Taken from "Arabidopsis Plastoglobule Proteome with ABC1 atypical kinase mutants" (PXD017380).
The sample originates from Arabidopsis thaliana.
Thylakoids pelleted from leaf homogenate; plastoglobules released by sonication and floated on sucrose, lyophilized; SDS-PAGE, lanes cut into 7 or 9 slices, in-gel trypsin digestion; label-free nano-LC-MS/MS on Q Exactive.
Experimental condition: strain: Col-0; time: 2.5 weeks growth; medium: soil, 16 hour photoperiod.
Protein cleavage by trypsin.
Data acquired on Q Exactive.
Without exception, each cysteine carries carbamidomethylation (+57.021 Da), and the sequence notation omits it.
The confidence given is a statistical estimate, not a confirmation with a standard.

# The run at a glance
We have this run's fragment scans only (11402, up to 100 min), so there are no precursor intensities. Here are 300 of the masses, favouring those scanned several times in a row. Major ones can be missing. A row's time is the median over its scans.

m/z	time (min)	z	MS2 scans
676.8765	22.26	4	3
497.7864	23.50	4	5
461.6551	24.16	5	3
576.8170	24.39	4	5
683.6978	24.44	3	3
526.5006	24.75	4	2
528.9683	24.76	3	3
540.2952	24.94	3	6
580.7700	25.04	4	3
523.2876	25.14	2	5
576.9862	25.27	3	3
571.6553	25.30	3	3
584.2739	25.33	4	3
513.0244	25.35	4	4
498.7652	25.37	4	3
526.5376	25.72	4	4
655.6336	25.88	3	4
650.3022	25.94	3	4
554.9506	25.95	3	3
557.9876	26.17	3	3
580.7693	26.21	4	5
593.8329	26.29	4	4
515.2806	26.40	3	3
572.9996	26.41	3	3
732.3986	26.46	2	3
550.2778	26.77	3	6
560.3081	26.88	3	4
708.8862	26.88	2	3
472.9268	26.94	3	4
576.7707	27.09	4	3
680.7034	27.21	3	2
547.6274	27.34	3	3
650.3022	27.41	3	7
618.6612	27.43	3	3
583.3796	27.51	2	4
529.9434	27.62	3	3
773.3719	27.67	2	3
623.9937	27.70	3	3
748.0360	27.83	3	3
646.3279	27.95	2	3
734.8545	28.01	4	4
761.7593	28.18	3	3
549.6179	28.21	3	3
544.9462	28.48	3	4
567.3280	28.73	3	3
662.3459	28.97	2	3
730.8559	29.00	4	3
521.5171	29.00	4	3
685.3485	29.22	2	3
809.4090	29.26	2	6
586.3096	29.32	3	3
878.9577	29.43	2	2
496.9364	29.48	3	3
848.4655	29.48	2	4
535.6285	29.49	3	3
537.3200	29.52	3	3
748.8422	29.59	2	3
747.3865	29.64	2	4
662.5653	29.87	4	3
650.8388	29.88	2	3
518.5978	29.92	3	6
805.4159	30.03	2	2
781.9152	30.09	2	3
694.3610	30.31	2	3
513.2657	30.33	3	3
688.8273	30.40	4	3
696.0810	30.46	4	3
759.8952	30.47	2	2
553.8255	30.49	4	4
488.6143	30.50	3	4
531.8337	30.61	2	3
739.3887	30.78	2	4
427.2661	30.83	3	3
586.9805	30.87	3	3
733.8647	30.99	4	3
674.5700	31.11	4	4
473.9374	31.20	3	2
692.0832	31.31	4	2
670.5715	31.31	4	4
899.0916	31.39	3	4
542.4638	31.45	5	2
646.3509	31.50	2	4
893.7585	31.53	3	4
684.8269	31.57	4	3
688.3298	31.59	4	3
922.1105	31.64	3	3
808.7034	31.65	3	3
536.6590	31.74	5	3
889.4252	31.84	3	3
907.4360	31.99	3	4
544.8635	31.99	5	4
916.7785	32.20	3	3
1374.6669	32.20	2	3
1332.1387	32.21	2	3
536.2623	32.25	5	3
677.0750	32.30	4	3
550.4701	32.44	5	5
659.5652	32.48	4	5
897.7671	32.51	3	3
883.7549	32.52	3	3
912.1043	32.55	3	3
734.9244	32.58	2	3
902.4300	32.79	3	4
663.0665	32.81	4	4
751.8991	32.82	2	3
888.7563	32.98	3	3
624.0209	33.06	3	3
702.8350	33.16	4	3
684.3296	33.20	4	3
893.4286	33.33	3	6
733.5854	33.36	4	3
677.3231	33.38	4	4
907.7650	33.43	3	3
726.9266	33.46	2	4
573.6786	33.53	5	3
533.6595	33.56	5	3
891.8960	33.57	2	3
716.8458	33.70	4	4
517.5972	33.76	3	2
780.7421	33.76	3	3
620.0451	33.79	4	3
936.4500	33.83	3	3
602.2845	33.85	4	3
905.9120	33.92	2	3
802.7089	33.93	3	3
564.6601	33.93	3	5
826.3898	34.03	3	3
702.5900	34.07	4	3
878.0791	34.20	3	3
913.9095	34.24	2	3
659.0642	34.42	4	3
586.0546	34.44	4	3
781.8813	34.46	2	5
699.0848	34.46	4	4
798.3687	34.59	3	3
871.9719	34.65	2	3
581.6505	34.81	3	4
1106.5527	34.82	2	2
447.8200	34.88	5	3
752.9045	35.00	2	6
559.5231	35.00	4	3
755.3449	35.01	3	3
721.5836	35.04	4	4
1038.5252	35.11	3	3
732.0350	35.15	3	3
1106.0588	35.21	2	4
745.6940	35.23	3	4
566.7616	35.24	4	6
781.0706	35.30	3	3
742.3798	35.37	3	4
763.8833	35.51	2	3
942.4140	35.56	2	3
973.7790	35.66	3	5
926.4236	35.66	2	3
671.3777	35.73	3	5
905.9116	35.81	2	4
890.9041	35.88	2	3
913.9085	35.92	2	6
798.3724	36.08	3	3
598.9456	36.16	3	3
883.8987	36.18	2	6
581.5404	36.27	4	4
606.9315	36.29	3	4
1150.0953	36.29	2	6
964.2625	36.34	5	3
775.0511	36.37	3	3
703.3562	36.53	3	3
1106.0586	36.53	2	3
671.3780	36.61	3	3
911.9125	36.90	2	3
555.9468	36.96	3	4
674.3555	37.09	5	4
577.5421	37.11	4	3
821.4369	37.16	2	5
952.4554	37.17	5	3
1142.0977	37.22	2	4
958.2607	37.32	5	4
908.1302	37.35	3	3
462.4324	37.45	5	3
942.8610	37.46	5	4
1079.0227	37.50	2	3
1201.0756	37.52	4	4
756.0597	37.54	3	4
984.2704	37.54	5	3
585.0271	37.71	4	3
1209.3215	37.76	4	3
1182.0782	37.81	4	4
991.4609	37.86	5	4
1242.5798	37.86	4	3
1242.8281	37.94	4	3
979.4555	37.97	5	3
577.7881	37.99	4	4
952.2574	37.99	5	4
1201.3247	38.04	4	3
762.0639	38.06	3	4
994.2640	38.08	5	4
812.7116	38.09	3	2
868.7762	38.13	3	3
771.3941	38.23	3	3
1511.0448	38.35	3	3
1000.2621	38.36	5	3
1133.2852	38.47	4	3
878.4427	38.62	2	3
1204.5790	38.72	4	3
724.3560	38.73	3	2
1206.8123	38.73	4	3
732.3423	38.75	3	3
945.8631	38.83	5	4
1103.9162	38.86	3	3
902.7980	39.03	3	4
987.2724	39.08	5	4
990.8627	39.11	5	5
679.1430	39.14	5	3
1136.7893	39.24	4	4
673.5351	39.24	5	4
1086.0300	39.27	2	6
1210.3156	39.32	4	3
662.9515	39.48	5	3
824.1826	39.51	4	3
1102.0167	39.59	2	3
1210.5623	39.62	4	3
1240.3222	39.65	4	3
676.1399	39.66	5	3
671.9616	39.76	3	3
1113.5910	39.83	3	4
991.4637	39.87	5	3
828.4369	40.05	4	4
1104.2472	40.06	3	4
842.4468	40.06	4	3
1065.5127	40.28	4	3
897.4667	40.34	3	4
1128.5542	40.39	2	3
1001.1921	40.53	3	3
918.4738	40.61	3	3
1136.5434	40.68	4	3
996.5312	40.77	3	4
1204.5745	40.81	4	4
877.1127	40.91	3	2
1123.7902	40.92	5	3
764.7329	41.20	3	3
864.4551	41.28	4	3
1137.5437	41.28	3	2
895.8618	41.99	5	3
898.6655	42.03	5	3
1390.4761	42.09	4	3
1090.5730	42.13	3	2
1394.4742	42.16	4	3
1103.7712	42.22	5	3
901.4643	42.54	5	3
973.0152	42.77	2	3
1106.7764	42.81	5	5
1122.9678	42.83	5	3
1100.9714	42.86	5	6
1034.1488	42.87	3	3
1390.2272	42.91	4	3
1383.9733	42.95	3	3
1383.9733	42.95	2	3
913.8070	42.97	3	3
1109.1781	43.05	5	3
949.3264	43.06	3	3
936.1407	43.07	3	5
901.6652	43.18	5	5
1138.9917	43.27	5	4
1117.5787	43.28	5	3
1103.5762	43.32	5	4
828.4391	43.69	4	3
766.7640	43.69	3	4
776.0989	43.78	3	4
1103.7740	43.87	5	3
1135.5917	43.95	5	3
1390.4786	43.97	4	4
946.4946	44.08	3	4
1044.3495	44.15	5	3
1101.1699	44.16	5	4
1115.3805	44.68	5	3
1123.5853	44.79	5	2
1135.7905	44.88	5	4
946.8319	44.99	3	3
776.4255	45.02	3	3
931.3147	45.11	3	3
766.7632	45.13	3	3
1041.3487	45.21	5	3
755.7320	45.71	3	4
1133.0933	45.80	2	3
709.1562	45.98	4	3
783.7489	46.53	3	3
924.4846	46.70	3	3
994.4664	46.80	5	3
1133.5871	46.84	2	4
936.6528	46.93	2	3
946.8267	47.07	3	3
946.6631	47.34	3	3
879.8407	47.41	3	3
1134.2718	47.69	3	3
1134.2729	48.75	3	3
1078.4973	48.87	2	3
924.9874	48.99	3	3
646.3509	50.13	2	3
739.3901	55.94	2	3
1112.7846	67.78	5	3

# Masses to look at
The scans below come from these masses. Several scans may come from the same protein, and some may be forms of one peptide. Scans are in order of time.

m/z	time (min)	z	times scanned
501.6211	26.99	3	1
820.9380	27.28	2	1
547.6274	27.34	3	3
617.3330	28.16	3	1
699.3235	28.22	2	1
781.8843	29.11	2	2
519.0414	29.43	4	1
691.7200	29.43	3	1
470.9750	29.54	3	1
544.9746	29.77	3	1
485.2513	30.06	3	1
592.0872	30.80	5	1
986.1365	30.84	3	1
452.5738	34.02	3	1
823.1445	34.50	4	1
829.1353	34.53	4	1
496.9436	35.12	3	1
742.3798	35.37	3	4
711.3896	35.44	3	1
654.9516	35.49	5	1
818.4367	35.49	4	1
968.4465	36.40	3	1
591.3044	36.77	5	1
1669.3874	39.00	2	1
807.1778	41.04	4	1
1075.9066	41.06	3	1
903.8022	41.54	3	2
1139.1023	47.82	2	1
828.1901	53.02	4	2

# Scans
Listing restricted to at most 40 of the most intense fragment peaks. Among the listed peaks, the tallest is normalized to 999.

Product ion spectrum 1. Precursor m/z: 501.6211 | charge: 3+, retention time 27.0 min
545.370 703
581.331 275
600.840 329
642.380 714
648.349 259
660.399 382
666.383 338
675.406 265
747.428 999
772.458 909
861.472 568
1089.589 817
Putative peptide: ATIKEVNSDSLVVK, probability 90%
From: 2-C-methyl-D-erythritol 4-phosphate cytidylyltransferase, chloroplastic (ISPD, P69834)
Annotated peaks: 545.370 -> y5; 600.840 -> y11-NH3^2+; 642.380 -> b6; 660.399 -> y6; 747.428 -> y7; 861.472 -> y8; 1089.589 -> y10

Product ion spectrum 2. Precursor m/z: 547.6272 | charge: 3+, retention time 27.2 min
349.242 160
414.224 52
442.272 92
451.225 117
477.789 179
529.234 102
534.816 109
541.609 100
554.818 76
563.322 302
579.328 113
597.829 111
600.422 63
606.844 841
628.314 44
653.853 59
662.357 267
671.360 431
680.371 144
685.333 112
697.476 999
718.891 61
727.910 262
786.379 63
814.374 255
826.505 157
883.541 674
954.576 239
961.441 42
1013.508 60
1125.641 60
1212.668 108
Putative peptide: GELESGNAGEPAKLIR, probability 99%
From: Ribulose bisphosphate carboxylase/oxygenase activase, chloroplastic (RCA, P10896)
Annotated peaks: 349.242 -> y6^2+; 442.272 -> y8^2+; 477.789 -> y9^2+; 534.816 -> y10^2+; 554.818 -> y11-NH3^2+; 563.322 -> y11^2+; 597.829 -> y12-H2O^2+; 600.422 -> y5; 606.844 -> y12^2+; 662.357 -> y13-H2O^2+; 671.360 -> y13^2+; 697.476 -> y6; 718.891 -> y14-H2O^2+; 727.910 -> y14^2+; 826.505 -> y7; 883.541 -> y8; 954.576 -> y9; 1125.641 -> y11; 1212.668 -> y12

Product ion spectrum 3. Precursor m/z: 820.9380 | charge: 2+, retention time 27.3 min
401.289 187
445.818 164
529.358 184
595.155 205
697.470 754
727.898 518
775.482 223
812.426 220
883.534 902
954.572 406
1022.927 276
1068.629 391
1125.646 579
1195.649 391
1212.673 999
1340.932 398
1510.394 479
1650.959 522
Same neutral mass as scan 2, at another charge and at about the same time. Recurring here: that scan's y6, y8, y9, y11, y12 and y14^2+.
Putative peptide: GELESGNAGEPAKLIR, probability 99%
From: Ribulose bisphosphate carboxylase/oxygenase activase, chloroplastic (RCA, P10896)
Annotated peaks: 401.289 -> y3; 697.470 -> y6; 727.898 -> y14^2+; 812.426 -> precursor-NH3^2+; 883.534 -> y8; 954.572 -> y9; 1068.629 -> y10; 1125.646 -> y11; 1195.649 -> y12-NH3; 1212.673 -> y12

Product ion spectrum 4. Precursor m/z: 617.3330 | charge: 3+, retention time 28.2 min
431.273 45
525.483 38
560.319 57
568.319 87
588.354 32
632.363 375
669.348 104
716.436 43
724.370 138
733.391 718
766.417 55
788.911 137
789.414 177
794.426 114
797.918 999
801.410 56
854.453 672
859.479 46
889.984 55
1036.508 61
Putative peptide: AALESDTRVLAYEAGRK, probability 99%
From: Enoyl-[acyl-carrier-protein] reductase [NADH], chloroplastic (MOD1, Q9SLA8)
Annotated peaks: 431.273 -> y4; 560.319 -> y5; 632.363 -> y11^2+; 733.391 -> y13^2+; 788.911 -> y14-H2O^2+; 789.414 -> y14-NH3^2+; 794.426 -> y7; 797.918 -> y14^2+; 854.453 -> y15^2+; 889.984 -> y16^2+

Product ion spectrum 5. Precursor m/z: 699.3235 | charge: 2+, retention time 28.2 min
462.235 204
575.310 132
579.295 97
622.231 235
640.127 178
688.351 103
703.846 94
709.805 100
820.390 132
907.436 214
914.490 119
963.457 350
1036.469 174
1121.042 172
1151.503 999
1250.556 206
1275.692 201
Putative peptide: FVDESMNINSNK, probability 99%
From: ATPase GET3D, chloroplastic (GET3D, Q6DYE4)
Annotated peaks: 462.235 -> y4; 575.310 -> y5; 820.390 -> y7; 907.436 -> y8; 1036.469 -> y9; 1151.503 -> y10; 1250.556 -> y11

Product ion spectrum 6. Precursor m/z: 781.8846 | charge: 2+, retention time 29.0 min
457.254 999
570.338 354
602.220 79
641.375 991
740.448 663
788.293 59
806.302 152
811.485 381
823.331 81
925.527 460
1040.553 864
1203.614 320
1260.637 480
Putative peptide: GGSTGYDNAVALPAGGR, probability 99%
From: Oxygen-evolving enhancer protein 1-1, chloroplastic (PSBO1, P23321) (or a close relative)
Annotated peaks: 457.254 -> y5; 570.338 -> y6; 641.375 -> y7; 740.448 -> y8; 806.302 -> b9-NH3; 811.485 -> y9; 823.331 -> b9; 925.527 -> y10; 1040.553 -> y11; 1203.614 -> y12; 1260.637 -> y13

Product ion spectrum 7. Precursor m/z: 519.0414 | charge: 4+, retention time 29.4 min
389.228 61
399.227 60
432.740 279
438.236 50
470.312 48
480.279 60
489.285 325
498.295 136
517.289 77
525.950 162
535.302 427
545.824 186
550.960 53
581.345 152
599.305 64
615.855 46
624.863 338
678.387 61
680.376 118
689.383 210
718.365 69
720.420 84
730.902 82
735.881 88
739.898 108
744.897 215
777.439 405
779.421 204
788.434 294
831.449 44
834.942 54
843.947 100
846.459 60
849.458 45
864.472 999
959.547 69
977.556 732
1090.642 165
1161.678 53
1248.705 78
Putative peptide: VIGVEPTESAILSGGKPGPHK, probability 99%
From: Cysteine synthase, chloroplastic/chromoplastic (OASB, P47999)
Annotated peaks: 389.228 -> y8^2+; 399.227 -> internal IGVE; 432.740 -> y9^2+; 480.279 -> b5-H2O; 489.285 -> y10^2+; 498.295 -> b5; 535.302 -> y5; 545.824 -> y11^2+; 581.345 -> y12^2+; 599.305 -> internal PTESAI; 615.855 -> y13-H2O^2+; 624.863 -> y13^2+; 678.387 -> b7-H2O; 680.376 -> y14-H2O^2+; 689.383 -> y14^2+; 720.420 -> y7; 730.902 -> y15-H2O^2+; 739.898 -> y15^2+; 777.439 -> y8; 779.421 -> y16-H2O^2+; 788.434 -> y16^2+; 843.947 -> y17-H2O^2+; 846.459 -> y9-H2O; 864.472 -> y9; 959.547 -> y10-H2O; 977.556 -> y10; 1090.642 -> y11; 1161.678 -> y12; 1248.705 -> y13

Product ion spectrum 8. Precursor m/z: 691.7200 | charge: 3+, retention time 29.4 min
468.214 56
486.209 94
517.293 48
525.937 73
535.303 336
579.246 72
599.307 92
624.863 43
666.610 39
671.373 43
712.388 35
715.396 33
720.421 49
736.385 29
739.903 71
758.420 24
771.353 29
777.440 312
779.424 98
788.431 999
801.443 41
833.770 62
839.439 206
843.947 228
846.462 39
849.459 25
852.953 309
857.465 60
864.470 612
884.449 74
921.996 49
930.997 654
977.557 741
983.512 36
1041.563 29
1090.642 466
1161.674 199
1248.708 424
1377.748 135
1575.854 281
Same neutral mass as scan 7, in a different charge state and at about the same time. Shared peaks include that scan's y9, y10, y11, y12, y13, y13^2+, y15^2+ and y16^2+.
Putative peptide: VIGVEPTESAILSGGKPGPHK, probability 99%
From: Cysteine synthase, chloroplastic/chromoplastic (OASB, P47999)
Annotated peaks: 535.303 -> y5; 599.307 -> internal PTESAI; 624.863 -> y13^2+; 720.421 -> y7; 739.903 -> y15^2+; 777.440 -> y8; 779.424 -> y16-H2O^2+; 788.431 -> y16^2+; 843.947 -> y17-H2O^2+; 846.462 -> y9-H2O; 852.953 -> y17^2+; 864.470 -> y9; 921.996 -> y19-H2O^2+; 930.997 -> y19^2+; 977.557 -> y10; 983.512 -> b10; 1090.642 -> y11; 1161.674 -> y12; 1248.708 -> y13; 1377.748 -> y14; 1575.854 -> y16

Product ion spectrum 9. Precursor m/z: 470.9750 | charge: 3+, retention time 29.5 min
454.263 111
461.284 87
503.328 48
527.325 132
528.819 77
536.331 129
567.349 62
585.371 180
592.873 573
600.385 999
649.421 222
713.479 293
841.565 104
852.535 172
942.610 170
Putative peptide: LLLETKIPSIRK, probability 99%
From: Ribosomal RNA small subunit methyltransferase G (At2g45990, A0A178W200)
Annotated peaks: 503.328 -> y4; 527.325 -> y9-H2O^2+; 536.331 -> y9^2+; 592.873 -> y10^2+; 600.385 -> y5; 649.421 -> y11^2+; 841.565 -> y7; 942.610 -> y8

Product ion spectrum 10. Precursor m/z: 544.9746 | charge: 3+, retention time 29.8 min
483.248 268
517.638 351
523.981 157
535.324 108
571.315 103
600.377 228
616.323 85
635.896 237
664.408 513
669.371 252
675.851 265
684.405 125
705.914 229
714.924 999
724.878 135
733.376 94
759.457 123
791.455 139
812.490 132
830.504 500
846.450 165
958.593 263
Putative peptide: GM[Oxidation]TGAIQKAEEILKK, probability 99%
From: Cysteine synthase, chloroplastic/chromoplastic (OASB, P47999)
Annotated peaks: 535.324 -> y9-NH3^2+; 600.377 -> y10^2+; 635.896 -> y11^2+; 664.408 -> y12^2+; 705.914 -> y13-H2O^2+; 714.924 -> y13^2+; 759.457 -> y6; 812.490 -> y7-H2O; 830.504 -> y7; 958.593 -> y8

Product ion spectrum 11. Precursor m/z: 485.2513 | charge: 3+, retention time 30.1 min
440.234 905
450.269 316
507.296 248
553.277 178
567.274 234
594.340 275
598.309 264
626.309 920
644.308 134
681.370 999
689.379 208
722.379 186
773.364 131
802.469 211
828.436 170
Putative peptide: RGPEWFSSFGRK, probability 90%
From: NADH dehydrogenase [ubiquinone] flavoprotein 1, mitochondrial (At5g08530, Q9FNN5)
Annotated peaks: 440.234 -> b4; 507.296 -> y4; 594.340 -> y5; 598.309 -> a5; 626.309 -> b5; 681.370 -> y6; 773.364 -> b6; 828.436 -> y7

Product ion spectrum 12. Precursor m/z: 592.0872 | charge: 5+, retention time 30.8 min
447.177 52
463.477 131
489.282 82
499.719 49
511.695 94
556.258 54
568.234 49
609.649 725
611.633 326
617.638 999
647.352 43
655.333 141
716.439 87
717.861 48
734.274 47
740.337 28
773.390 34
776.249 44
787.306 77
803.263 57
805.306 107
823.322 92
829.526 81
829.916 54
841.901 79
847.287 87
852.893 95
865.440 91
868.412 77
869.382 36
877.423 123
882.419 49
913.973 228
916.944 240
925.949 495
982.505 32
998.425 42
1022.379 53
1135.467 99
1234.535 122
Putative peptide: GGSTGYDNAVALPAGGRGDEEELVKENVK and an aluminium ion in place of three protons (+23.958 Da), position not fixed by the fragments, probability 40%
From: Oxygen-evolving enhancer protein 1-1, chloroplastic (PSBO1, P23321), if the peptide is right
Annotated peaks: 617.638 -> y17^3+; 655.333 -> y18^3+; 716.439 -> y6; 734.274 -> b8-H2O; 805.306 -> b9-H2O; 823.322 -> b9; 829.526 -> y7; 841.901 -> y15^2+; 868.412 -> y16-H2O^2+; 877.423 -> y16^2+; 916.944 -> y17-H2O^2+; 925.949 -> y17^2+; 982.505 -> y8

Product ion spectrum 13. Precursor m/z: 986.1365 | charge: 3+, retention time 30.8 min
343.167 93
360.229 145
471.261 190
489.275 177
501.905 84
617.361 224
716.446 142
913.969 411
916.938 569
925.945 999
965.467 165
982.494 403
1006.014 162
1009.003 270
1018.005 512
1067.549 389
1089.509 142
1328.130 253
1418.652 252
Putative peptide: GGSTGYDNAVALPAGGRGDEEELVKENVK + an aluminium ion in place of three protons (+23.958 Da) (site open), probability 40%
From: Oxygen-evolving enhancer protein 1-1, chloroplastic (PSBO1, P23321), if the peptide is right
Annotated peaks: 360.229 -> y3; 471.261 -> y4-H2O; 489.275 -> y4; 617.361 -> y5; 716.446 -> y6; 916.938 -> y17-H2O^2+; 925.945 -> y17^2+; 982.494 -> y18^2+; 1009.003 -> y19-H2O^2+; 1018.005 -> y19^2+; 1067.549 -> y20^2+; 1089.509 -> b12-NH3

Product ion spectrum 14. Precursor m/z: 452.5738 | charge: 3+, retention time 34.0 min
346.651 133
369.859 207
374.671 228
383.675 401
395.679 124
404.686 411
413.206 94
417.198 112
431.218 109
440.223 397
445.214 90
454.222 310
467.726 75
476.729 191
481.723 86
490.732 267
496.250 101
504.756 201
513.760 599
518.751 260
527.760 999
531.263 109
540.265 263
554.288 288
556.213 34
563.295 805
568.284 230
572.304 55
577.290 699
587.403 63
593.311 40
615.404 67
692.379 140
Putative peptide: GDRGELRVFVIA plus an aluminium ion in place of three protons (+23.958 Da), site not determined, probability 40%
From: Plastid-lipid-associated protein 6, chloroplastic (PAP6, Q9LW57), if the peptide is right
Annotated peaks: 395.679 -> b7-H2O^2+; 404.686 -> b7^2+; 445.214 -> b8-H2O^2+; 454.222 -> b8^2+; 518.751 -> b9-H2O^2+; 527.760 -> b9^2+; 568.284 -> b10-H2O^2+; 577.290 -> b10^2+

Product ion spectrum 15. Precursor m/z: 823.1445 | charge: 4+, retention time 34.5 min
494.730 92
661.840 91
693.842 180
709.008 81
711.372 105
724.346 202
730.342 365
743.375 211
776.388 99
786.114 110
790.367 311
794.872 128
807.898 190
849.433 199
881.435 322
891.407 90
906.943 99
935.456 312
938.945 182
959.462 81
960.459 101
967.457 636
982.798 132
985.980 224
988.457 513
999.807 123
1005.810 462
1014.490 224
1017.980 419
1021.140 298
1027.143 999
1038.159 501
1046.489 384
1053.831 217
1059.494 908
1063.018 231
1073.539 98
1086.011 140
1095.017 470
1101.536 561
Putative peptide: LPDSFRPSSNPGTGDFEVTYVDDTM[Oxidation]RITR, probability 90%
From: Plastid-lipid-associated protein 6, chloroplastic (PAP6, Q9LW57)
Annotated peaks: 661.840 -> y11-CH4SO^2+; 693.842 -> y11^2+; 711.372 -> y12-CH4SO^2+; 730.342 -> y19^3+; 743.375 -> y12^2+; 794.872 -> y28^4+; 807.898 -> y13^2+; 849.433 -> y14-CH4SO^2+; 881.435 -> y14^2+; 906.943 -> y15-CH4SO^2+; 935.456 -> y16-CH4SO^2+; 938.945 -> y15^2+; 967.457 -> y16^2+; 985.980 -> y17-CH4SO^2+; 1014.490 -> y18-CH4SO^2+; 1017.980 -> y17^2+; 1027.143 -> y27^3+; 1046.489 -> y18^2+; 1059.494 -> y28^3+; 1063.018 -> y19-CH4SO^2+; 1073.539 -> a10; 1086.011 -> y19-H2O^2+; 1095.017 -> y19^2+; 1101.536 -> b10

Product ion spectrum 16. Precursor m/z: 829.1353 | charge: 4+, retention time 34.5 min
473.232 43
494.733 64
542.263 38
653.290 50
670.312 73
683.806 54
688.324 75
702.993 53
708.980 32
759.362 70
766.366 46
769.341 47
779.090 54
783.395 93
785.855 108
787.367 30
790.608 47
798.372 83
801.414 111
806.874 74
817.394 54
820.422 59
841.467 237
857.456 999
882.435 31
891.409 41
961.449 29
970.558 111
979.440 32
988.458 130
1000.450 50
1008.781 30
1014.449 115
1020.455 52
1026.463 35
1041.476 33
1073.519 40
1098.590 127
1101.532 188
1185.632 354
Putative peptide: LPDSFRPSSNPGTGDFEVTYVDDTM[Oxidation]RITR + an aluminium ion in place of three protons (+23.958 Da) (site open), probability 20% / LPDSFRPSSNP[Oxidation]GTGDFEVTYVDDTMRITR + an aluminium ion in place of three protons (+23.958 Da) (site open), probability 15%
These differ only in where the modification sits.
From: Plastid-lipid-associated protein 6, chloroplastic (PAP6, Q9LW57), if the peptide is right
Annotated peaks, assuming the first: 542.263 -> b5-H2O; 653.290 -> y16^3+; 670.312 -> b13-NH3^2+; 882.435 -> b8-H2O; 979.440 -> y16^2+; 1101.532 -> b10

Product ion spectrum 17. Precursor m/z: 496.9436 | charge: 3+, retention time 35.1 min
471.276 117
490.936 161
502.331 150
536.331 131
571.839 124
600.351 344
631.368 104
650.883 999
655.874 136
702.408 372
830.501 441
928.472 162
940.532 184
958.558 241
Putative peptide: GMTGAIQKAEEILK, probability 99%
From: Cysteine synthase, chloroplastic/chromoplastic (OASB, P47999)
Annotated peaks: 471.276 -> y8-NH3^2+; 490.936 -> precursor-H2O^3+; 502.331 -> y4; 536.331 -> y9^2+; 571.839 -> y10^2+; 600.351 -> y11^2+; 631.368 -> y5; 650.883 -> y12^2+; 702.408 -> y6; 830.501 -> y7; 940.532 -> y8-H2O; 958.558 -> y8

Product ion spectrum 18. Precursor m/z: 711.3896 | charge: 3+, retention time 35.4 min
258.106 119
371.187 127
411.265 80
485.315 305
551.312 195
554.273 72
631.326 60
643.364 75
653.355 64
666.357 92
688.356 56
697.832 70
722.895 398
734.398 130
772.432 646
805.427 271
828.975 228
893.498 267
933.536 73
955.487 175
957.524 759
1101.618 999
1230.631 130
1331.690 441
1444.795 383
Putative peptide: AFGAELVLTEPAKGMTGAIQK, probability 99%
From: Cysteine synthase, chloroplastic/chromoplastic (OASB, P47999)
Annotated peaks: 551.312 -> y11^2+; 666.357 -> y13^2+; 688.356 -> b7; 722.895 -> y14^2+; 772.432 -> y15^2+; 805.427 -> y8; 828.975 -> y16^2+; 893.498 -> y17^2+; 933.536 -> y9; 957.524 -> y19^2+; 1101.618 -> y11; 1230.631 -> y12; 1331.690 -> y13; 1444.795 -> y14

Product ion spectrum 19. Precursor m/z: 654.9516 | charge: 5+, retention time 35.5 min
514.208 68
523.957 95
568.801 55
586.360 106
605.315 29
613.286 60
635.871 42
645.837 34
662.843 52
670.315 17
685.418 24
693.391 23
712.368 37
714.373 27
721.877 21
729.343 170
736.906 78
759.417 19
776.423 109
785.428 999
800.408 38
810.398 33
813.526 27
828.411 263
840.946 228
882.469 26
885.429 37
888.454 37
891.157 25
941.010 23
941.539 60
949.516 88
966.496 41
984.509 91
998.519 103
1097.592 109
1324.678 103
Putative peptide: SKPETGEVIGVFESLQPSDTDLGAKVPKDVK, probability 90%
From: Oxygen-evolving enhancer protein 1-1, chloroplastic (PSBO1, P23321) (or a close relative)
Annotated peaks: 523.957 -> y15^3+; 586.360 -> y5; 613.286 -> internal PETGEV; 635.871 -> y12^2+; 685.418 -> y6; 693.391 -> y13^2+; 729.343 -> b7; 736.906 -> y14^2+; 776.423 -> y15-H2O^2+; 785.428 -> y15^2+; 810.398 -> b8-H2O; 813.526 -> y7; 828.411 -> b8; 840.946 -> y16-NH3^2+; 891.157 -> y25^3+; 941.010 -> y18-NH3^2+; 949.516 -> y18^2+; 998.519 -> b10; 1097.592 -> b11

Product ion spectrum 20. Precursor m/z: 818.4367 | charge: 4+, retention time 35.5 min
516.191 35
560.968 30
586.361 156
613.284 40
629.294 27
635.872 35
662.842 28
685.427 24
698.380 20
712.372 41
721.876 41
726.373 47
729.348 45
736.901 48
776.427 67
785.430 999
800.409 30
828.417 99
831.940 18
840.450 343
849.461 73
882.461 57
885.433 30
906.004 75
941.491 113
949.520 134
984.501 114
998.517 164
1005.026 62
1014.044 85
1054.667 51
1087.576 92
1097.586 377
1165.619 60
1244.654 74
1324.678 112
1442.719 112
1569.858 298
Same neutral mass as scan 19, in a different charge state and at about the same time. The peaks in common include scan 19's b10, b11, y5, y6, y12^2+, y14^2+, y15^2+ and y18^2+.
Putative peptide: SKPETGEVIGVFESLQPSDTDLGAKVPKDVK, probability 99%
From: Oxygen-evolving enhancer protein 1-1, chloroplastic (PSBO1, P23321) (or a close relative)
Annotated peaks: 586.361 -> y5; 613.284 -> internal PETGEV; 635.872 -> y12^2+; 685.427 -> y6; 721.876 -> b14-H2O^2+; 729.348 -> b7; 736.901 -> y14^2+; 776.427 -> y15-H2O^2+; 785.430 -> y15^2+; 828.417 -> b8; 840.450 -> y16-H2O^2+; 849.461 -> y16^2+; 906.004 -> y17^2+; 941.491 -> b9; 949.520 -> y18^2+; 998.517 -> b10; 1005.026 -> y19-H2O^2+; 1014.044 -> y19^2+; 1054.667 -> y10; 1087.576 -> y20^2+; 1097.586 -> b11; 1165.619 -> y22^2+; 1244.654 -> b12; 1442.719 -> b14-H2O; 1569.858 -> y15

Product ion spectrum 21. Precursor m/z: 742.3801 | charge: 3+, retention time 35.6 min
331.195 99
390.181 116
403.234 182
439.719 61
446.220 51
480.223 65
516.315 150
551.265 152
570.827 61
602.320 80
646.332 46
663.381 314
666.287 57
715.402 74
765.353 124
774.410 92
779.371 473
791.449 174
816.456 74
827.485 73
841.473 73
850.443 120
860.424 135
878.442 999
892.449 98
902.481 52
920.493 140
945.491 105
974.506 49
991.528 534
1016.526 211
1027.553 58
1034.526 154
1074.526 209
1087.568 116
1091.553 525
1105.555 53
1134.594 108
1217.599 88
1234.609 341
Putative peptide: LGEHNIDVLE[Methyl]GNEQFINAAK, probability 90%
From: Trypsin (P00761, Sus scrofa), a common contaminant
Annotated peaks: 390.181 -> b7^2+; 403.234 -> y4; 439.719 -> b8^2+; 480.223 -> internal HNID; 516.315 -> y5; 551.265 -> b5; 646.332 -> b6-H2O; 663.381 -> y6; 774.410 -> y7-NH3; 779.371 -> b7; 791.449 -> y7; 850.443 -> a8; 860.424 -> b8-H2O; 878.442 -> b8; 902.481 -> y8-H2O; 920.493 -> y8; 974.506 -> b9-NH3; 991.528 -> b9; 1016.526 -> y9-H2O; 1034.526 -> y9; 1074.526 -> y10-NH3; 1091.553 -> y10; 1134.594 -> b10; 1217.599 -> y11-NH3; 1234.609 -> y11

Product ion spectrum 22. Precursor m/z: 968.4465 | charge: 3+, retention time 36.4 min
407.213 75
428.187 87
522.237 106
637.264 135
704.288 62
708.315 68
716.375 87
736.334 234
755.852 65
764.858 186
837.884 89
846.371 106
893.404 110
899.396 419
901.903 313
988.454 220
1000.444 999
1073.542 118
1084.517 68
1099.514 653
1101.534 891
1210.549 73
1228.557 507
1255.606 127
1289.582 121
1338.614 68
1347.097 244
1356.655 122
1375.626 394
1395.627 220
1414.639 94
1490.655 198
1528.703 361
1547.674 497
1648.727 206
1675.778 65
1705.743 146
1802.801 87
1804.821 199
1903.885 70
Putative peptide: LPDSFRPSSNPGTGDFEVTYVDDTMR, probability 99%
From: Plastid-lipid-associated protein 6, chloroplastic (PAP6, Q9LW57)
Annotated peaks: 407.213 -> y3; 522.237 -> y4; 637.264 -> y5; 716.375 -> b6; 736.334 -> y6; 755.852 -> b15-H2O^2+; 764.858 -> b15^2+; 899.396 -> y7; 901.903 -> y16^2+; 1000.444 -> y8; 1073.542 -> a10; 1099.514 -> y9; 1101.534 -> b10; 1210.549 -> y10-H2O; 1228.557 -> y10; 1255.606 -> b12; 1289.582 -> y23^2+; 1347.097 -> y24^2+; 1356.655 -> b13; 1375.626 -> y11; 1395.627 -> y25^2+; 1490.655 -> y12; 1528.703 -> b15; 1547.674 -> y13; 1648.727 -> y14; 1675.778 -> b16; 1705.743 -> y15; 1802.801 -> y16; 1804.821 -> b17; 1903.885 -> b18

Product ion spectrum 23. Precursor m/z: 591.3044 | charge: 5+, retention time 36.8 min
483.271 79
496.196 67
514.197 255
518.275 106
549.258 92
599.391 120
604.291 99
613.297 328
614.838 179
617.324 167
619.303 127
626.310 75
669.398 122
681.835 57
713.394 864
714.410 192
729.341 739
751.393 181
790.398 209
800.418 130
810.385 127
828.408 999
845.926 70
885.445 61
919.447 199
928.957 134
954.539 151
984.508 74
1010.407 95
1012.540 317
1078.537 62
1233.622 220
Putative peptide: SKPETGEVIGVFESLQPSDTDLGAKVPK + an aluminium ion in place of three protons (+23.958 Da) (site open), probability 40%
From: Oxygen-evolving enhancer protein 1-1, chloroplastic (PSBO1, P23321) (or a close relative), if the peptide is right
Annotated peaks: 599.391 -> y6; 619.303 -> y17^3+; 626.310 -> y12^2+; 729.341 -> b7; 790.398 -> y15^2+; 800.418 -> a8; 828.408 -> b8; 919.447 -> y17-H2O^2+

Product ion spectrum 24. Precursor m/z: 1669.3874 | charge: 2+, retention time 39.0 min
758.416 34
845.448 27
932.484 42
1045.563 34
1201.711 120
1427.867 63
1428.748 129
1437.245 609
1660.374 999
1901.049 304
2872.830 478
Putative peptide: IITHPNFNGNTLDNDIMLIK[Dimethyl]LSSPATLNSR, probability 40%
From: Trypsin (P00761, Sus scrofa), a common contaminant, if the peptide is right
Annotated peaks: 758.416 -> y7; 845.448 -> y8; 932.484 -> y9; 1045.563 -> y10; 1427.867 -> y13; 1428.748 -> y26-NH3^2+; 1437.245 -> y26^2+; 1660.374 -> precursor-H2O^2+; 1901.049 -> y17

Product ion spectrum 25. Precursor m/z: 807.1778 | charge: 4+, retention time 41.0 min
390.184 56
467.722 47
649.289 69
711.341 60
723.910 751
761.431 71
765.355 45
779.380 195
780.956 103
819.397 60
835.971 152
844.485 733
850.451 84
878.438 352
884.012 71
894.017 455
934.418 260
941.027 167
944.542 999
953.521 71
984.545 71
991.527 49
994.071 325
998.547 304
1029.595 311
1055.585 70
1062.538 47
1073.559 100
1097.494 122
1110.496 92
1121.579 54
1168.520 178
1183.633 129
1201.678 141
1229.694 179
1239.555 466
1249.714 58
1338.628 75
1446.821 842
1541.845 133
Putative peptide: FKEEDGIDYAAVTVQLPGGERVPFLFTVK, probability 90%
From: Oxygen-evolving enhancer protein 1-1, chloroplastic (PSBO1, P23321) (or a close relative)
Annotated peaks: 649.289 -> b5; 711.341 -> b13-H2O^2+; 723.910 -> y13^2+; 819.397 -> b7; 835.971 -> y15-NH3^2+; 844.485 -> y15^2+; 894.017 -> y16^2+; 934.418 -> b8; 944.542 -> y17^2+; 994.071 -> y18^2+; 1029.595 -> y19^2+; 1097.494 -> b9; 1168.520 -> b10; 1239.555 -> b11; 1338.628 -> b12; 1446.821 -> y13

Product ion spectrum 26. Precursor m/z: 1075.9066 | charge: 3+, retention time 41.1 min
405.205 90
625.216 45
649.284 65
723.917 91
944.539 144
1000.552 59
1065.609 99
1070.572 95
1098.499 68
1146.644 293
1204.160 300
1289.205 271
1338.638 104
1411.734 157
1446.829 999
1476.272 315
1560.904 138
The same neutral mass as scan 25, in a different charge state and at about the same time. The peaks in common include that scan's b5, b12, y13, y13^2+ and y17^2+.
Putative peptide: FKEEDGIDYAAVTVQLPGGERVPFLFTVK, probability 60%
From: Oxygen-evolving enhancer protein 1-1, chloroplastic (PSBO1, P23321) (or a close relative), if the peptide is right
Annotated peaks: 405.205 -> b3; 649.284 -> b5; 723.917 -> y13^2+; 944.539 -> y17^2+; 1146.644 -> y21^2+; 1204.160 -> y22^2+; 1289.205 -> y24^2+; 1338.638 -> b12; 1446.829 -> y13

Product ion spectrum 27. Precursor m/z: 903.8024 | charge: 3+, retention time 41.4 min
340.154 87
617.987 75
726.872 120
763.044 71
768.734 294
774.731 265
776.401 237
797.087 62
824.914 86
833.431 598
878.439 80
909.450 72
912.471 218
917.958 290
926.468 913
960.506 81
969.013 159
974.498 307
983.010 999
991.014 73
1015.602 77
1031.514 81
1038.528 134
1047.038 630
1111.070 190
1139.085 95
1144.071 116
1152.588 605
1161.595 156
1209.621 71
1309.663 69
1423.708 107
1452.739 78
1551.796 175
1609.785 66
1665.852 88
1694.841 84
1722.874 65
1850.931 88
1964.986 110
Putative peptide: NK[Dimethyl]PGVYTKVCNYVNWIQQTIAAN, probability 20% / NKPGVYTK[Dimethyl]VCNYVNWIQQTIAAN, probability 20%
These differ only in where the modification sits.
From: Trypsin (P00761, Sus scrofa), a common contaminant, if the peptide is right
Annotated peaks, assuming the first: 726.872 -> b12^2+; 776.401 -> b13^2+; 824.914 -> b14-NH3^2+; 833.431 -> b14^2+; 917.958 -> b15-NH3^2+; 926.468 -> b15^2+; 974.498 -> b16-NH3^2+; 983.010 -> b16^2+; 1015.602 -> b9; 1038.528 -> b17-NH3^2+; 1047.038 -> b17^2+; 1111.070 -> b18^2+; 1152.588 -> b19-H2O^2+; 1161.595 -> b19^2+; 1209.621 -> b20-NH3^2+; 1452.739 -> b12; 1551.796 -> b13; 1665.852 -> b14

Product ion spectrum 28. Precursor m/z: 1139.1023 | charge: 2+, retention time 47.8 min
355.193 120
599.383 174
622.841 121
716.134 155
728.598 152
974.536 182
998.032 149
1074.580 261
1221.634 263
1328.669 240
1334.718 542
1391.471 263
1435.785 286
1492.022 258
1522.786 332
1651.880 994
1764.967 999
Putative peptide: GPSTGLLESTLFTGWMPTLLR, probability 90%
From: hypothetical protein (AT9943_LOCUS15162, A0A7G2EYL9)
Annotated peaks: 599.383 -> y5; 1074.580 -> y9; 1221.634 -> y10; 1334.718 -> y11; 1435.785 -> y12; 1522.786 -> y13; 1651.880 -> y14; 1764.967 -> y15

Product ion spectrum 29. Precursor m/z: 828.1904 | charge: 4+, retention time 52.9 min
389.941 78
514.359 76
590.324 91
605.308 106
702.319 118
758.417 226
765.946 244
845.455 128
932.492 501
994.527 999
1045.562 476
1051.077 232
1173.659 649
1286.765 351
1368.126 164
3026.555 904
Putative peptide: IITHPNFNGNTLDNDIMLIKLSSPATLNSR, probability 90%
From: Trypsin (P00761, Sus scrofa), a common contaminant
Annotated peaks: 590.324 -> y5; 605.308 -> b11^2+; 758.417 -> y7; 765.946 -> y14^2+; 845.455 -> y8; 932.492 -> y9; 994.527 -> b9; 1045.562 -> y10; 1051.077 -> y19^2+; 1173.659 -> y11; 1286.765 -> y12

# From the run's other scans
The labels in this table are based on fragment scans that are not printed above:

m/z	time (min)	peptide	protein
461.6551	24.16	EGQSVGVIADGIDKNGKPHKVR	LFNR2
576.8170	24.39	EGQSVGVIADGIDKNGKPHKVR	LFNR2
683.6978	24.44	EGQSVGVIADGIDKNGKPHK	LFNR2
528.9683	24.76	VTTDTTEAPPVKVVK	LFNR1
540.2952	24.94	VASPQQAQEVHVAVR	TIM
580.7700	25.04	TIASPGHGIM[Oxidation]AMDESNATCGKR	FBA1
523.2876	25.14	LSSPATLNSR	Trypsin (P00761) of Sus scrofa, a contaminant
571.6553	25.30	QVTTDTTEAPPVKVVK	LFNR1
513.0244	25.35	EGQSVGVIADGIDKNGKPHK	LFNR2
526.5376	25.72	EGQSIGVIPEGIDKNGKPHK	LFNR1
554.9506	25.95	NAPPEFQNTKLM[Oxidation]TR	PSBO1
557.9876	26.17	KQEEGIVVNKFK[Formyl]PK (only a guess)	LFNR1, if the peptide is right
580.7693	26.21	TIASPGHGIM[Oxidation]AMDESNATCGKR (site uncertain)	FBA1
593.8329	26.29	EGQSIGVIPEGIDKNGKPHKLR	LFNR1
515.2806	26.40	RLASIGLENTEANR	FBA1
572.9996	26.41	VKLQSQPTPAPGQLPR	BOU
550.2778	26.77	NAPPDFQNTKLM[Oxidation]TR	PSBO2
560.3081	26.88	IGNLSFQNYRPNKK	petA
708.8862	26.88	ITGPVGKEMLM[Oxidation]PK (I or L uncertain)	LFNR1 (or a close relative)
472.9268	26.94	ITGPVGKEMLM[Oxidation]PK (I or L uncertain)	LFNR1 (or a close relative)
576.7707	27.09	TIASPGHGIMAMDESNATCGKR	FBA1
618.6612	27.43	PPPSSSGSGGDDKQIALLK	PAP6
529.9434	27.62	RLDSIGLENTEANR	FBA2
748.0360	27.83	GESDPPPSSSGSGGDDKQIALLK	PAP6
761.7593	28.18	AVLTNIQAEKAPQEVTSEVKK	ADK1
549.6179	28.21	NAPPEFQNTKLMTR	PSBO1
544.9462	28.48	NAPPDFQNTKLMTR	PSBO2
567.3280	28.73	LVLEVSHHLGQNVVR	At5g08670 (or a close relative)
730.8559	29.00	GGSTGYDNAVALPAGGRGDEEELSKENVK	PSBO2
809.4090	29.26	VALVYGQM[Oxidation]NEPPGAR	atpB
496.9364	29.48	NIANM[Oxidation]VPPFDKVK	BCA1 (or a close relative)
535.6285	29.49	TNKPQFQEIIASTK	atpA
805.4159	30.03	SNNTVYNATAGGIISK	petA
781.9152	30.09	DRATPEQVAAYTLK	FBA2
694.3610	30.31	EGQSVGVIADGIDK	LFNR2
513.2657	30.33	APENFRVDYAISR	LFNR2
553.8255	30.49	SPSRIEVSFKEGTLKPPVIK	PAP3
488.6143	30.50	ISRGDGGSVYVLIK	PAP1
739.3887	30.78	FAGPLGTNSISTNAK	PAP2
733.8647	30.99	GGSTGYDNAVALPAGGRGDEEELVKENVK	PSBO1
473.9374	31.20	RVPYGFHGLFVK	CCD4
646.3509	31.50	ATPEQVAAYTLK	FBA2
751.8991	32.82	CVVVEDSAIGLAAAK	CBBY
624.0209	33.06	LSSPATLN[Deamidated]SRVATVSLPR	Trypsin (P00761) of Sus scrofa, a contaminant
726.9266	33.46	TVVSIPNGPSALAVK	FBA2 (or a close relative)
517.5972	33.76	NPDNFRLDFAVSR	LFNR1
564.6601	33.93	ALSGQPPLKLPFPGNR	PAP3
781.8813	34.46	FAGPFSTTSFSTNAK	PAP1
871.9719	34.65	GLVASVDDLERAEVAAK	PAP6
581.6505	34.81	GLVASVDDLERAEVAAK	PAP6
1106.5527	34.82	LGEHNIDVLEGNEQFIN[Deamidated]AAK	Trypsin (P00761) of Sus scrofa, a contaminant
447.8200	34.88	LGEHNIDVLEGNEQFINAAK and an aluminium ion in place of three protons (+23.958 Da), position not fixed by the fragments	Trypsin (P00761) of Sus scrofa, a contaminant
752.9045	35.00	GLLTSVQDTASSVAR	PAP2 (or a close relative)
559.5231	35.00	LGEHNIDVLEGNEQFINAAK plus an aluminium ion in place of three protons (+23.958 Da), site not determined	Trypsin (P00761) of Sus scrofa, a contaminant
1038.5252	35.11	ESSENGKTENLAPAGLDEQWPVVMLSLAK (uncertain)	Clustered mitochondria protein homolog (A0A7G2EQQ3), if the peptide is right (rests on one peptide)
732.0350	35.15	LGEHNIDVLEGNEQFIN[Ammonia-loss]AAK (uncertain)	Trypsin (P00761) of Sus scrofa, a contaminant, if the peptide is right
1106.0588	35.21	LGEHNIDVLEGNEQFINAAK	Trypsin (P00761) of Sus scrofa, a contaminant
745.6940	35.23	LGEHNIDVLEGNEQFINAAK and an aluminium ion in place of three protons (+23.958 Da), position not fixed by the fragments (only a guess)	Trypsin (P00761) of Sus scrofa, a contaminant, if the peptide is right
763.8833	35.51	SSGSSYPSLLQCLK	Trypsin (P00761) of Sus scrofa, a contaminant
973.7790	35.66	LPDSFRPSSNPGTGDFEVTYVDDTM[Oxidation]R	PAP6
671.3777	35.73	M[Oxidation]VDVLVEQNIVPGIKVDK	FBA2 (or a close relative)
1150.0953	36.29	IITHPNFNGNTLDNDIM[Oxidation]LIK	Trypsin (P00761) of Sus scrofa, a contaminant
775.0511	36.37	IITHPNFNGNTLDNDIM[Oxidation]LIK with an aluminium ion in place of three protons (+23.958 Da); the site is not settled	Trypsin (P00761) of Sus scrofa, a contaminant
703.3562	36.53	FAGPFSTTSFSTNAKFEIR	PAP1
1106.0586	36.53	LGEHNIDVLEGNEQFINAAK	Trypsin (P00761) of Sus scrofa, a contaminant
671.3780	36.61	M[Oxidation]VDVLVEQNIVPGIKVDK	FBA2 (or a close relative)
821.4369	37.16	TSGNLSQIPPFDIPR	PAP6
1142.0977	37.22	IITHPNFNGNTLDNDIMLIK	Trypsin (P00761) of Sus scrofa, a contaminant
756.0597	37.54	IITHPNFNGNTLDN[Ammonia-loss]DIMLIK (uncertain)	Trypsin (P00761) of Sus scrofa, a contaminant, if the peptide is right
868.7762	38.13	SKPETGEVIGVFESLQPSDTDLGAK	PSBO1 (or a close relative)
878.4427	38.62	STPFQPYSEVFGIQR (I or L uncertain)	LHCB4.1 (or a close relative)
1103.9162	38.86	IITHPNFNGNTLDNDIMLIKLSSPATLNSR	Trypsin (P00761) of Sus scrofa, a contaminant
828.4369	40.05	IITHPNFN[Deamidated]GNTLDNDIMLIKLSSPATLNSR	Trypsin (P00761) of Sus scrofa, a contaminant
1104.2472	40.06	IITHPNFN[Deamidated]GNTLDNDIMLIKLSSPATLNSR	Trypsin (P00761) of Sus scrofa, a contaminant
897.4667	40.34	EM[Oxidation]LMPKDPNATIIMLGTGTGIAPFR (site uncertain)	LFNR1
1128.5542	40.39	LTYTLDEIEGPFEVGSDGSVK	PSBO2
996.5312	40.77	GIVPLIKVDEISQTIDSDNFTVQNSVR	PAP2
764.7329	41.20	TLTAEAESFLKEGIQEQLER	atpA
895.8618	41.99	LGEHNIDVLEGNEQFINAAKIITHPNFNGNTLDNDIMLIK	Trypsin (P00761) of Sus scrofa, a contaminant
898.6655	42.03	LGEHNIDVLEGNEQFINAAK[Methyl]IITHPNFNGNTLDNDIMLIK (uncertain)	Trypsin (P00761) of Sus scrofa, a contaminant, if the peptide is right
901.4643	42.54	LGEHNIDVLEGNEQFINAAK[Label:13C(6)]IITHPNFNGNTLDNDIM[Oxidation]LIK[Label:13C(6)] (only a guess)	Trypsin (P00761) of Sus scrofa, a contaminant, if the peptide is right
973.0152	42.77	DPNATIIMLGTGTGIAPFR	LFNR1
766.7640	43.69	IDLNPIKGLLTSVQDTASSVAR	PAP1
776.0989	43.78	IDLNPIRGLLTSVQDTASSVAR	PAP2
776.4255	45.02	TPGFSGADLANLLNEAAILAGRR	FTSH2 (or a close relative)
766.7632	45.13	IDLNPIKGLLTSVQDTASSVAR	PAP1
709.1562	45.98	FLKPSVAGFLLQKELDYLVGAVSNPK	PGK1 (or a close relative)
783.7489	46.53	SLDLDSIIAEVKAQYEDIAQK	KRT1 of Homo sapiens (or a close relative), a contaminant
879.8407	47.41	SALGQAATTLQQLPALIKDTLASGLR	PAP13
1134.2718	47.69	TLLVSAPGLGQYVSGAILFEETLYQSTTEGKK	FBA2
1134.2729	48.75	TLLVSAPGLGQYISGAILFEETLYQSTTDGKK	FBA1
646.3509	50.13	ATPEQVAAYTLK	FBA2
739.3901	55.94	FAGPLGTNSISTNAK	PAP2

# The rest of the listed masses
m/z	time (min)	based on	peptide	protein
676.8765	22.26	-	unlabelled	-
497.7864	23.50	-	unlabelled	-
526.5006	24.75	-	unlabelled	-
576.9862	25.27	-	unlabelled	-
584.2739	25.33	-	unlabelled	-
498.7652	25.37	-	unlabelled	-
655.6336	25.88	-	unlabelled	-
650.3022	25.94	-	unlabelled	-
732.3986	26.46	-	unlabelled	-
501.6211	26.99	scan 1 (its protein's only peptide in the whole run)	ATIKEVNSDSLVVK	ISPD (rests on one peptide)
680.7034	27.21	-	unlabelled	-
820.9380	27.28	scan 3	GELESGNAGEPAKLIR	RCA
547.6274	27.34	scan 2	GELESGNAGEPAKLIR	RCA
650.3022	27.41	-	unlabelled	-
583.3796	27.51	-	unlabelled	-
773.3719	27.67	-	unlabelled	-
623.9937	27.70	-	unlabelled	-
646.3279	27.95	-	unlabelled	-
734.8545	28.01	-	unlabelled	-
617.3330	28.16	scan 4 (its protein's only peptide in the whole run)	AALESDTRVLAYEAGRK	MOD1 (rests on one peptide)
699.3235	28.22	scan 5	FVDESMNINSNK	GET3D
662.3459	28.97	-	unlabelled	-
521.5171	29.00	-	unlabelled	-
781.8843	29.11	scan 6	GGSTGYDNAVALPAGGR	PSBO1 (or a close relative)
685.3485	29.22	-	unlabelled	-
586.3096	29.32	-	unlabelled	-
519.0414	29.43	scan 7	VIGVEPTESAILSGGKPGPHK	OASB
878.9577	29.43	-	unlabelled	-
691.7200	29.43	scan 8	VIGVEPTESAILSGGKPGPHK	OASB
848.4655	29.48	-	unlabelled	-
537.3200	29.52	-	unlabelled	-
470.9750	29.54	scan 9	LLLETKIPSIRK	Ribosomal RNA small subunit methyltransferase G (A0A178W200)
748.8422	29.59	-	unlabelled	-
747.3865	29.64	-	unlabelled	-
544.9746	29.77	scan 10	GM[Oxidation]TGAIQKAEEILKK	OASB
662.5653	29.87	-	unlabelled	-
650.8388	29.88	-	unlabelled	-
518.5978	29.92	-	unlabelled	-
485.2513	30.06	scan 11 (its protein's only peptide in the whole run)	RGPEWFSSFGRK	At5g08530 (rests on one peptide)
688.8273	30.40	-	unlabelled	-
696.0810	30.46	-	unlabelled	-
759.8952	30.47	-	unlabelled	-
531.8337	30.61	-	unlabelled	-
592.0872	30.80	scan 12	GGSTGYDNAVALPAGGRGDEEELVKENVK with an aluminium ion in place of three protons (+23.958 Da) (unlocalised) (only a guess)	PSBO1, if the peptide is right
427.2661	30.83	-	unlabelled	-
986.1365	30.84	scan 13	GGSTGYDNAVALPAGGRGDEEELVKENVK with an aluminium ion in place of three protons (+23.958 Da); the site is not settled (only a guess)	PSBO1, if the peptide is right
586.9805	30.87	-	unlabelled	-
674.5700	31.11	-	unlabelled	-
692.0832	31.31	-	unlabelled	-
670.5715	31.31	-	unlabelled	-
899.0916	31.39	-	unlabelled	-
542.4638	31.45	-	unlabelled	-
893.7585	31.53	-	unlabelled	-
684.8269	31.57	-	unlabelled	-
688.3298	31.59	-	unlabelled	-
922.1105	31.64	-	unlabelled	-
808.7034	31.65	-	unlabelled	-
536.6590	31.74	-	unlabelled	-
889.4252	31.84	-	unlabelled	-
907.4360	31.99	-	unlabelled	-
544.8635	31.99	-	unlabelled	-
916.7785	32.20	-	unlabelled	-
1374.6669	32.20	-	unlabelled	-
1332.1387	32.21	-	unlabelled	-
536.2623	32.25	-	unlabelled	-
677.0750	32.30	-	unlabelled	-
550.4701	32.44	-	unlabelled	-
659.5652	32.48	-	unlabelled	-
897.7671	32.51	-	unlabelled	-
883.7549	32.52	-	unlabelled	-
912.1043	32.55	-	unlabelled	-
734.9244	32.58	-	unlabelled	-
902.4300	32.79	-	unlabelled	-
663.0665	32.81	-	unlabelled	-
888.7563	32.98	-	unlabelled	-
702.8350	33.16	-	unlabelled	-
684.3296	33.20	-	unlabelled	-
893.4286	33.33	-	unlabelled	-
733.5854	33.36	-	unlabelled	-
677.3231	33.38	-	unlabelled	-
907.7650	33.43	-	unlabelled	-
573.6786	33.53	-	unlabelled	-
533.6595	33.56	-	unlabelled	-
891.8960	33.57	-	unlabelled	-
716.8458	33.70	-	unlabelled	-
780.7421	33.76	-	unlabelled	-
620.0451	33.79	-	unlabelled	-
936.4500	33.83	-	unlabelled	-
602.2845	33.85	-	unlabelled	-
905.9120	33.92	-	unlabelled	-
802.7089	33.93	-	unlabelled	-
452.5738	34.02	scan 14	GDRGELRVFVIA with an aluminium ion in place of three protons (+23.958 Da); the site is not settled (only a guess)	PAP6, if the peptide is right
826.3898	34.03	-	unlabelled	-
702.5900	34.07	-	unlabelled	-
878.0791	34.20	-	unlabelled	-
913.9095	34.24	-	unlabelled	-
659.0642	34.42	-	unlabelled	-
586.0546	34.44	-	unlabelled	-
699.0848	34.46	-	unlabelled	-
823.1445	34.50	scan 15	LPDSFRPSSNPGTGDFEVTYVDDTM[Oxidation]RITR	PAP6
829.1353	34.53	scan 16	LPDSFRPSSNPGTGDFEVTYVDDTM[Oxidation]RITR with an aluminium ion in place of three protons (+23.958 Da); the site is not settled (only a guess)	PAP6, if the peptide is right
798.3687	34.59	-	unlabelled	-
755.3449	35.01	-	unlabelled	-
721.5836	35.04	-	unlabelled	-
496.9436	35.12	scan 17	GMTGAIQKAEEILK	OASB
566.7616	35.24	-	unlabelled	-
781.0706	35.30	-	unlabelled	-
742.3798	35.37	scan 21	LGEHNIDVLE[Methyl]GNEQFINAAK	Trypsin (P00761) of Sus scrofa, a contaminant
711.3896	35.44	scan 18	AFGAELVLTEPAKGMTGAIQK	OASB
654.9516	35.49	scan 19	SKPETGEVIGVFESLQPSDTDLGAKVPKDVK	PSBO1 (or a close relative)
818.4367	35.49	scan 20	SKPETGEVIGVFESLQPSDTDLGAKVPKDVK	PSBO1 (or a close relative)
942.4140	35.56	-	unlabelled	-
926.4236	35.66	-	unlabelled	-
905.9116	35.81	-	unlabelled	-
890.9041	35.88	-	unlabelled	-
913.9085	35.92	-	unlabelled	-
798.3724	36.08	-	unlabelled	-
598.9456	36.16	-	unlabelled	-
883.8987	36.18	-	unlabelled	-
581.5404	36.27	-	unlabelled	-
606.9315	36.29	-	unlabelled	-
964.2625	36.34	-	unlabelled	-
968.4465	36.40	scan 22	LPDSFRPSSNPGTGDFEVTYVDDTMR	PAP6
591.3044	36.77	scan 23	SKPETGEVIGVFESLQPSDTDLGAKVPK plus an aluminium ion in place of three protons (+23.958 Da), site not determined (only a guess)	PSBO1 (or a close relative), if the peptide is right
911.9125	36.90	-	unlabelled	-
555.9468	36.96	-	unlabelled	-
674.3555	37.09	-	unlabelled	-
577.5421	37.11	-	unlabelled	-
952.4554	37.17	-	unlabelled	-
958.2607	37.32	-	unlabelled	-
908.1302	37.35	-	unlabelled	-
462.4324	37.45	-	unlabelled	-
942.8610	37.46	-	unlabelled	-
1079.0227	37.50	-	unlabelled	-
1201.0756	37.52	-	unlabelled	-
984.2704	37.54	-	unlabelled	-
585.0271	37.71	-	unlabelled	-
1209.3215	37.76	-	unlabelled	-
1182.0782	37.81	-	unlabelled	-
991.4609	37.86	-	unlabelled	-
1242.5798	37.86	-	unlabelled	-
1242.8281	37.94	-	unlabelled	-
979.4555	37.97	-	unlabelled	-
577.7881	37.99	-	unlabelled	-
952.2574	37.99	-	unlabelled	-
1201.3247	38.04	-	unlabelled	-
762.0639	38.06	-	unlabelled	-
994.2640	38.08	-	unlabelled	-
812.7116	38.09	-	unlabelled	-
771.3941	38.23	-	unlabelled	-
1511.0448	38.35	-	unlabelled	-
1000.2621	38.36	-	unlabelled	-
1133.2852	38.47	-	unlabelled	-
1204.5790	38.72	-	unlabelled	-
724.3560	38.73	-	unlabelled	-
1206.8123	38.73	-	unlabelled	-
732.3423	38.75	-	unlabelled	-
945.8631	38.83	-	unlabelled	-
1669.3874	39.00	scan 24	IITHPNFNGNTLDNDIMLIK[Dimethyl]LSSPATLNSR (only a guess)	Trypsin (P00761) of Sus scrofa, a contaminant, if the peptide is right
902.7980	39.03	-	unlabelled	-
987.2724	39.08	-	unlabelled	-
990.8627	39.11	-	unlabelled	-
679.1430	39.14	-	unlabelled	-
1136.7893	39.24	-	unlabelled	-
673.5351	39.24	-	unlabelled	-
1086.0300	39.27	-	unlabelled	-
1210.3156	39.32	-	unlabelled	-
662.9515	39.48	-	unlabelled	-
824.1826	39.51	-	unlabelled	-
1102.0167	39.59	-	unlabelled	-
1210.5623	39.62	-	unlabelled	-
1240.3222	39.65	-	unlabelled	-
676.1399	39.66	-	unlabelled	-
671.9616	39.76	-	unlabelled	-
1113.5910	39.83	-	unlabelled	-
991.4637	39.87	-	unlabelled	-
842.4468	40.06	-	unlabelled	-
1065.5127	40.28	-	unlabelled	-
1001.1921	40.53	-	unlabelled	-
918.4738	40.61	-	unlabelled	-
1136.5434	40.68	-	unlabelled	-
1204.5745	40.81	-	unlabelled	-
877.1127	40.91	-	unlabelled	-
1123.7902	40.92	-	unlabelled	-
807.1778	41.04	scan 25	FKEEDGIDYAAVTVQLPGGERVPFLFTVK	PSBO1 (or a close relative)
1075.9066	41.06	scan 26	FKEEDGIDYAAVTVQLPGGERVPFLFTVK (uncertain)	PSBO1 (or a close relative), if the peptide is right
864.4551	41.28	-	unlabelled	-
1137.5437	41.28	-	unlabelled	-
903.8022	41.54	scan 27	NK[Dimethyl]PGVYTKVCNYVNWIQQTIAAN (only a guess)	Trypsin (P00761) of Sus scrofa, a contaminant, if the peptide is right
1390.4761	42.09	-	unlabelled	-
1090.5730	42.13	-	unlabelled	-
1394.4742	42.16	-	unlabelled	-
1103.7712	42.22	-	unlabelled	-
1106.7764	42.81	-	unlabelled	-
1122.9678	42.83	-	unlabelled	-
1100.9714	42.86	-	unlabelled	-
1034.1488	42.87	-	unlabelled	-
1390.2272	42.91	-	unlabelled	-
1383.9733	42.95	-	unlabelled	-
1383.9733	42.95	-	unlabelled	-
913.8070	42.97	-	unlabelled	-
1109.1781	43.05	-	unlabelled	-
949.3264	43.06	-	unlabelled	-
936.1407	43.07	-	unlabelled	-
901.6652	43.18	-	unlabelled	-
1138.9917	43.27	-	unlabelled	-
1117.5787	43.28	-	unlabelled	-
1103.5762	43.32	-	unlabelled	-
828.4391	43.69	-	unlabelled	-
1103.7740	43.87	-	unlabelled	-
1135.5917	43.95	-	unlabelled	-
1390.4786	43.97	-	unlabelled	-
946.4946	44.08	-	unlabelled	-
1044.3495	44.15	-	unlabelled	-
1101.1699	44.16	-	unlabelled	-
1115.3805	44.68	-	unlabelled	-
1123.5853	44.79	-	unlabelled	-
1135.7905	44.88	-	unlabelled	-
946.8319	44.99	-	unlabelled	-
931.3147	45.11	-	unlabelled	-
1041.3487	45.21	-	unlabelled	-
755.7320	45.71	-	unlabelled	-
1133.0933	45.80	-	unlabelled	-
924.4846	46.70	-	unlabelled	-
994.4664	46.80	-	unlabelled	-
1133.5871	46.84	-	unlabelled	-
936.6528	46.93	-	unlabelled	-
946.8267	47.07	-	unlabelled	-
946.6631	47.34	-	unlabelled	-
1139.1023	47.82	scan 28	GPSTGLLESTLFTGWMPTLLR	hypothetical protein (A0A7G2EYL9)
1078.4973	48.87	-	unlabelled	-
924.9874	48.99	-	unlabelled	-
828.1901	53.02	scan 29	IITHPNFNGNTLDNDIMLIKLSSPATLNSR	Trypsin (P00761) of Sus scrofa, a contaminant
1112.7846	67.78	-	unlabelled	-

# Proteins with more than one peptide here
- Scans 6, 19, 20 and 25: 3 peptides of Oxygen-evolving enhancer protein 1-1, chloroplastic (PSBO1, P23321). These scans cover residues 188-216, 248-264 and 292-322 of its 332 residues. Each could also come from a close relative. Scans 12, 13, 23 and 26 may belong here too.
- Scans 7, 8, 10, 17 and 18: 4 peptides of Cysteine synthase, chloroplastic/chromoplastic (OASB, P47999). These scans cover residues 181-208 and 272-292 of its 392 residues.
- Scans 15 and 22: 2 peptides of Plastid-lipid-associated protein 6, chloroplastic (PAP6, Q9LW57). These scans cover residues 244-272 of its 284 residues. Scans 14 and 16 may belong here too.
- Scans 21 and 29: 2 peptides of Trypsin (P00761, Sus scrofa), a common contaminant. These scans cover residues 58-107 of its 231 residues. Scans 24 and 27 may belong here too.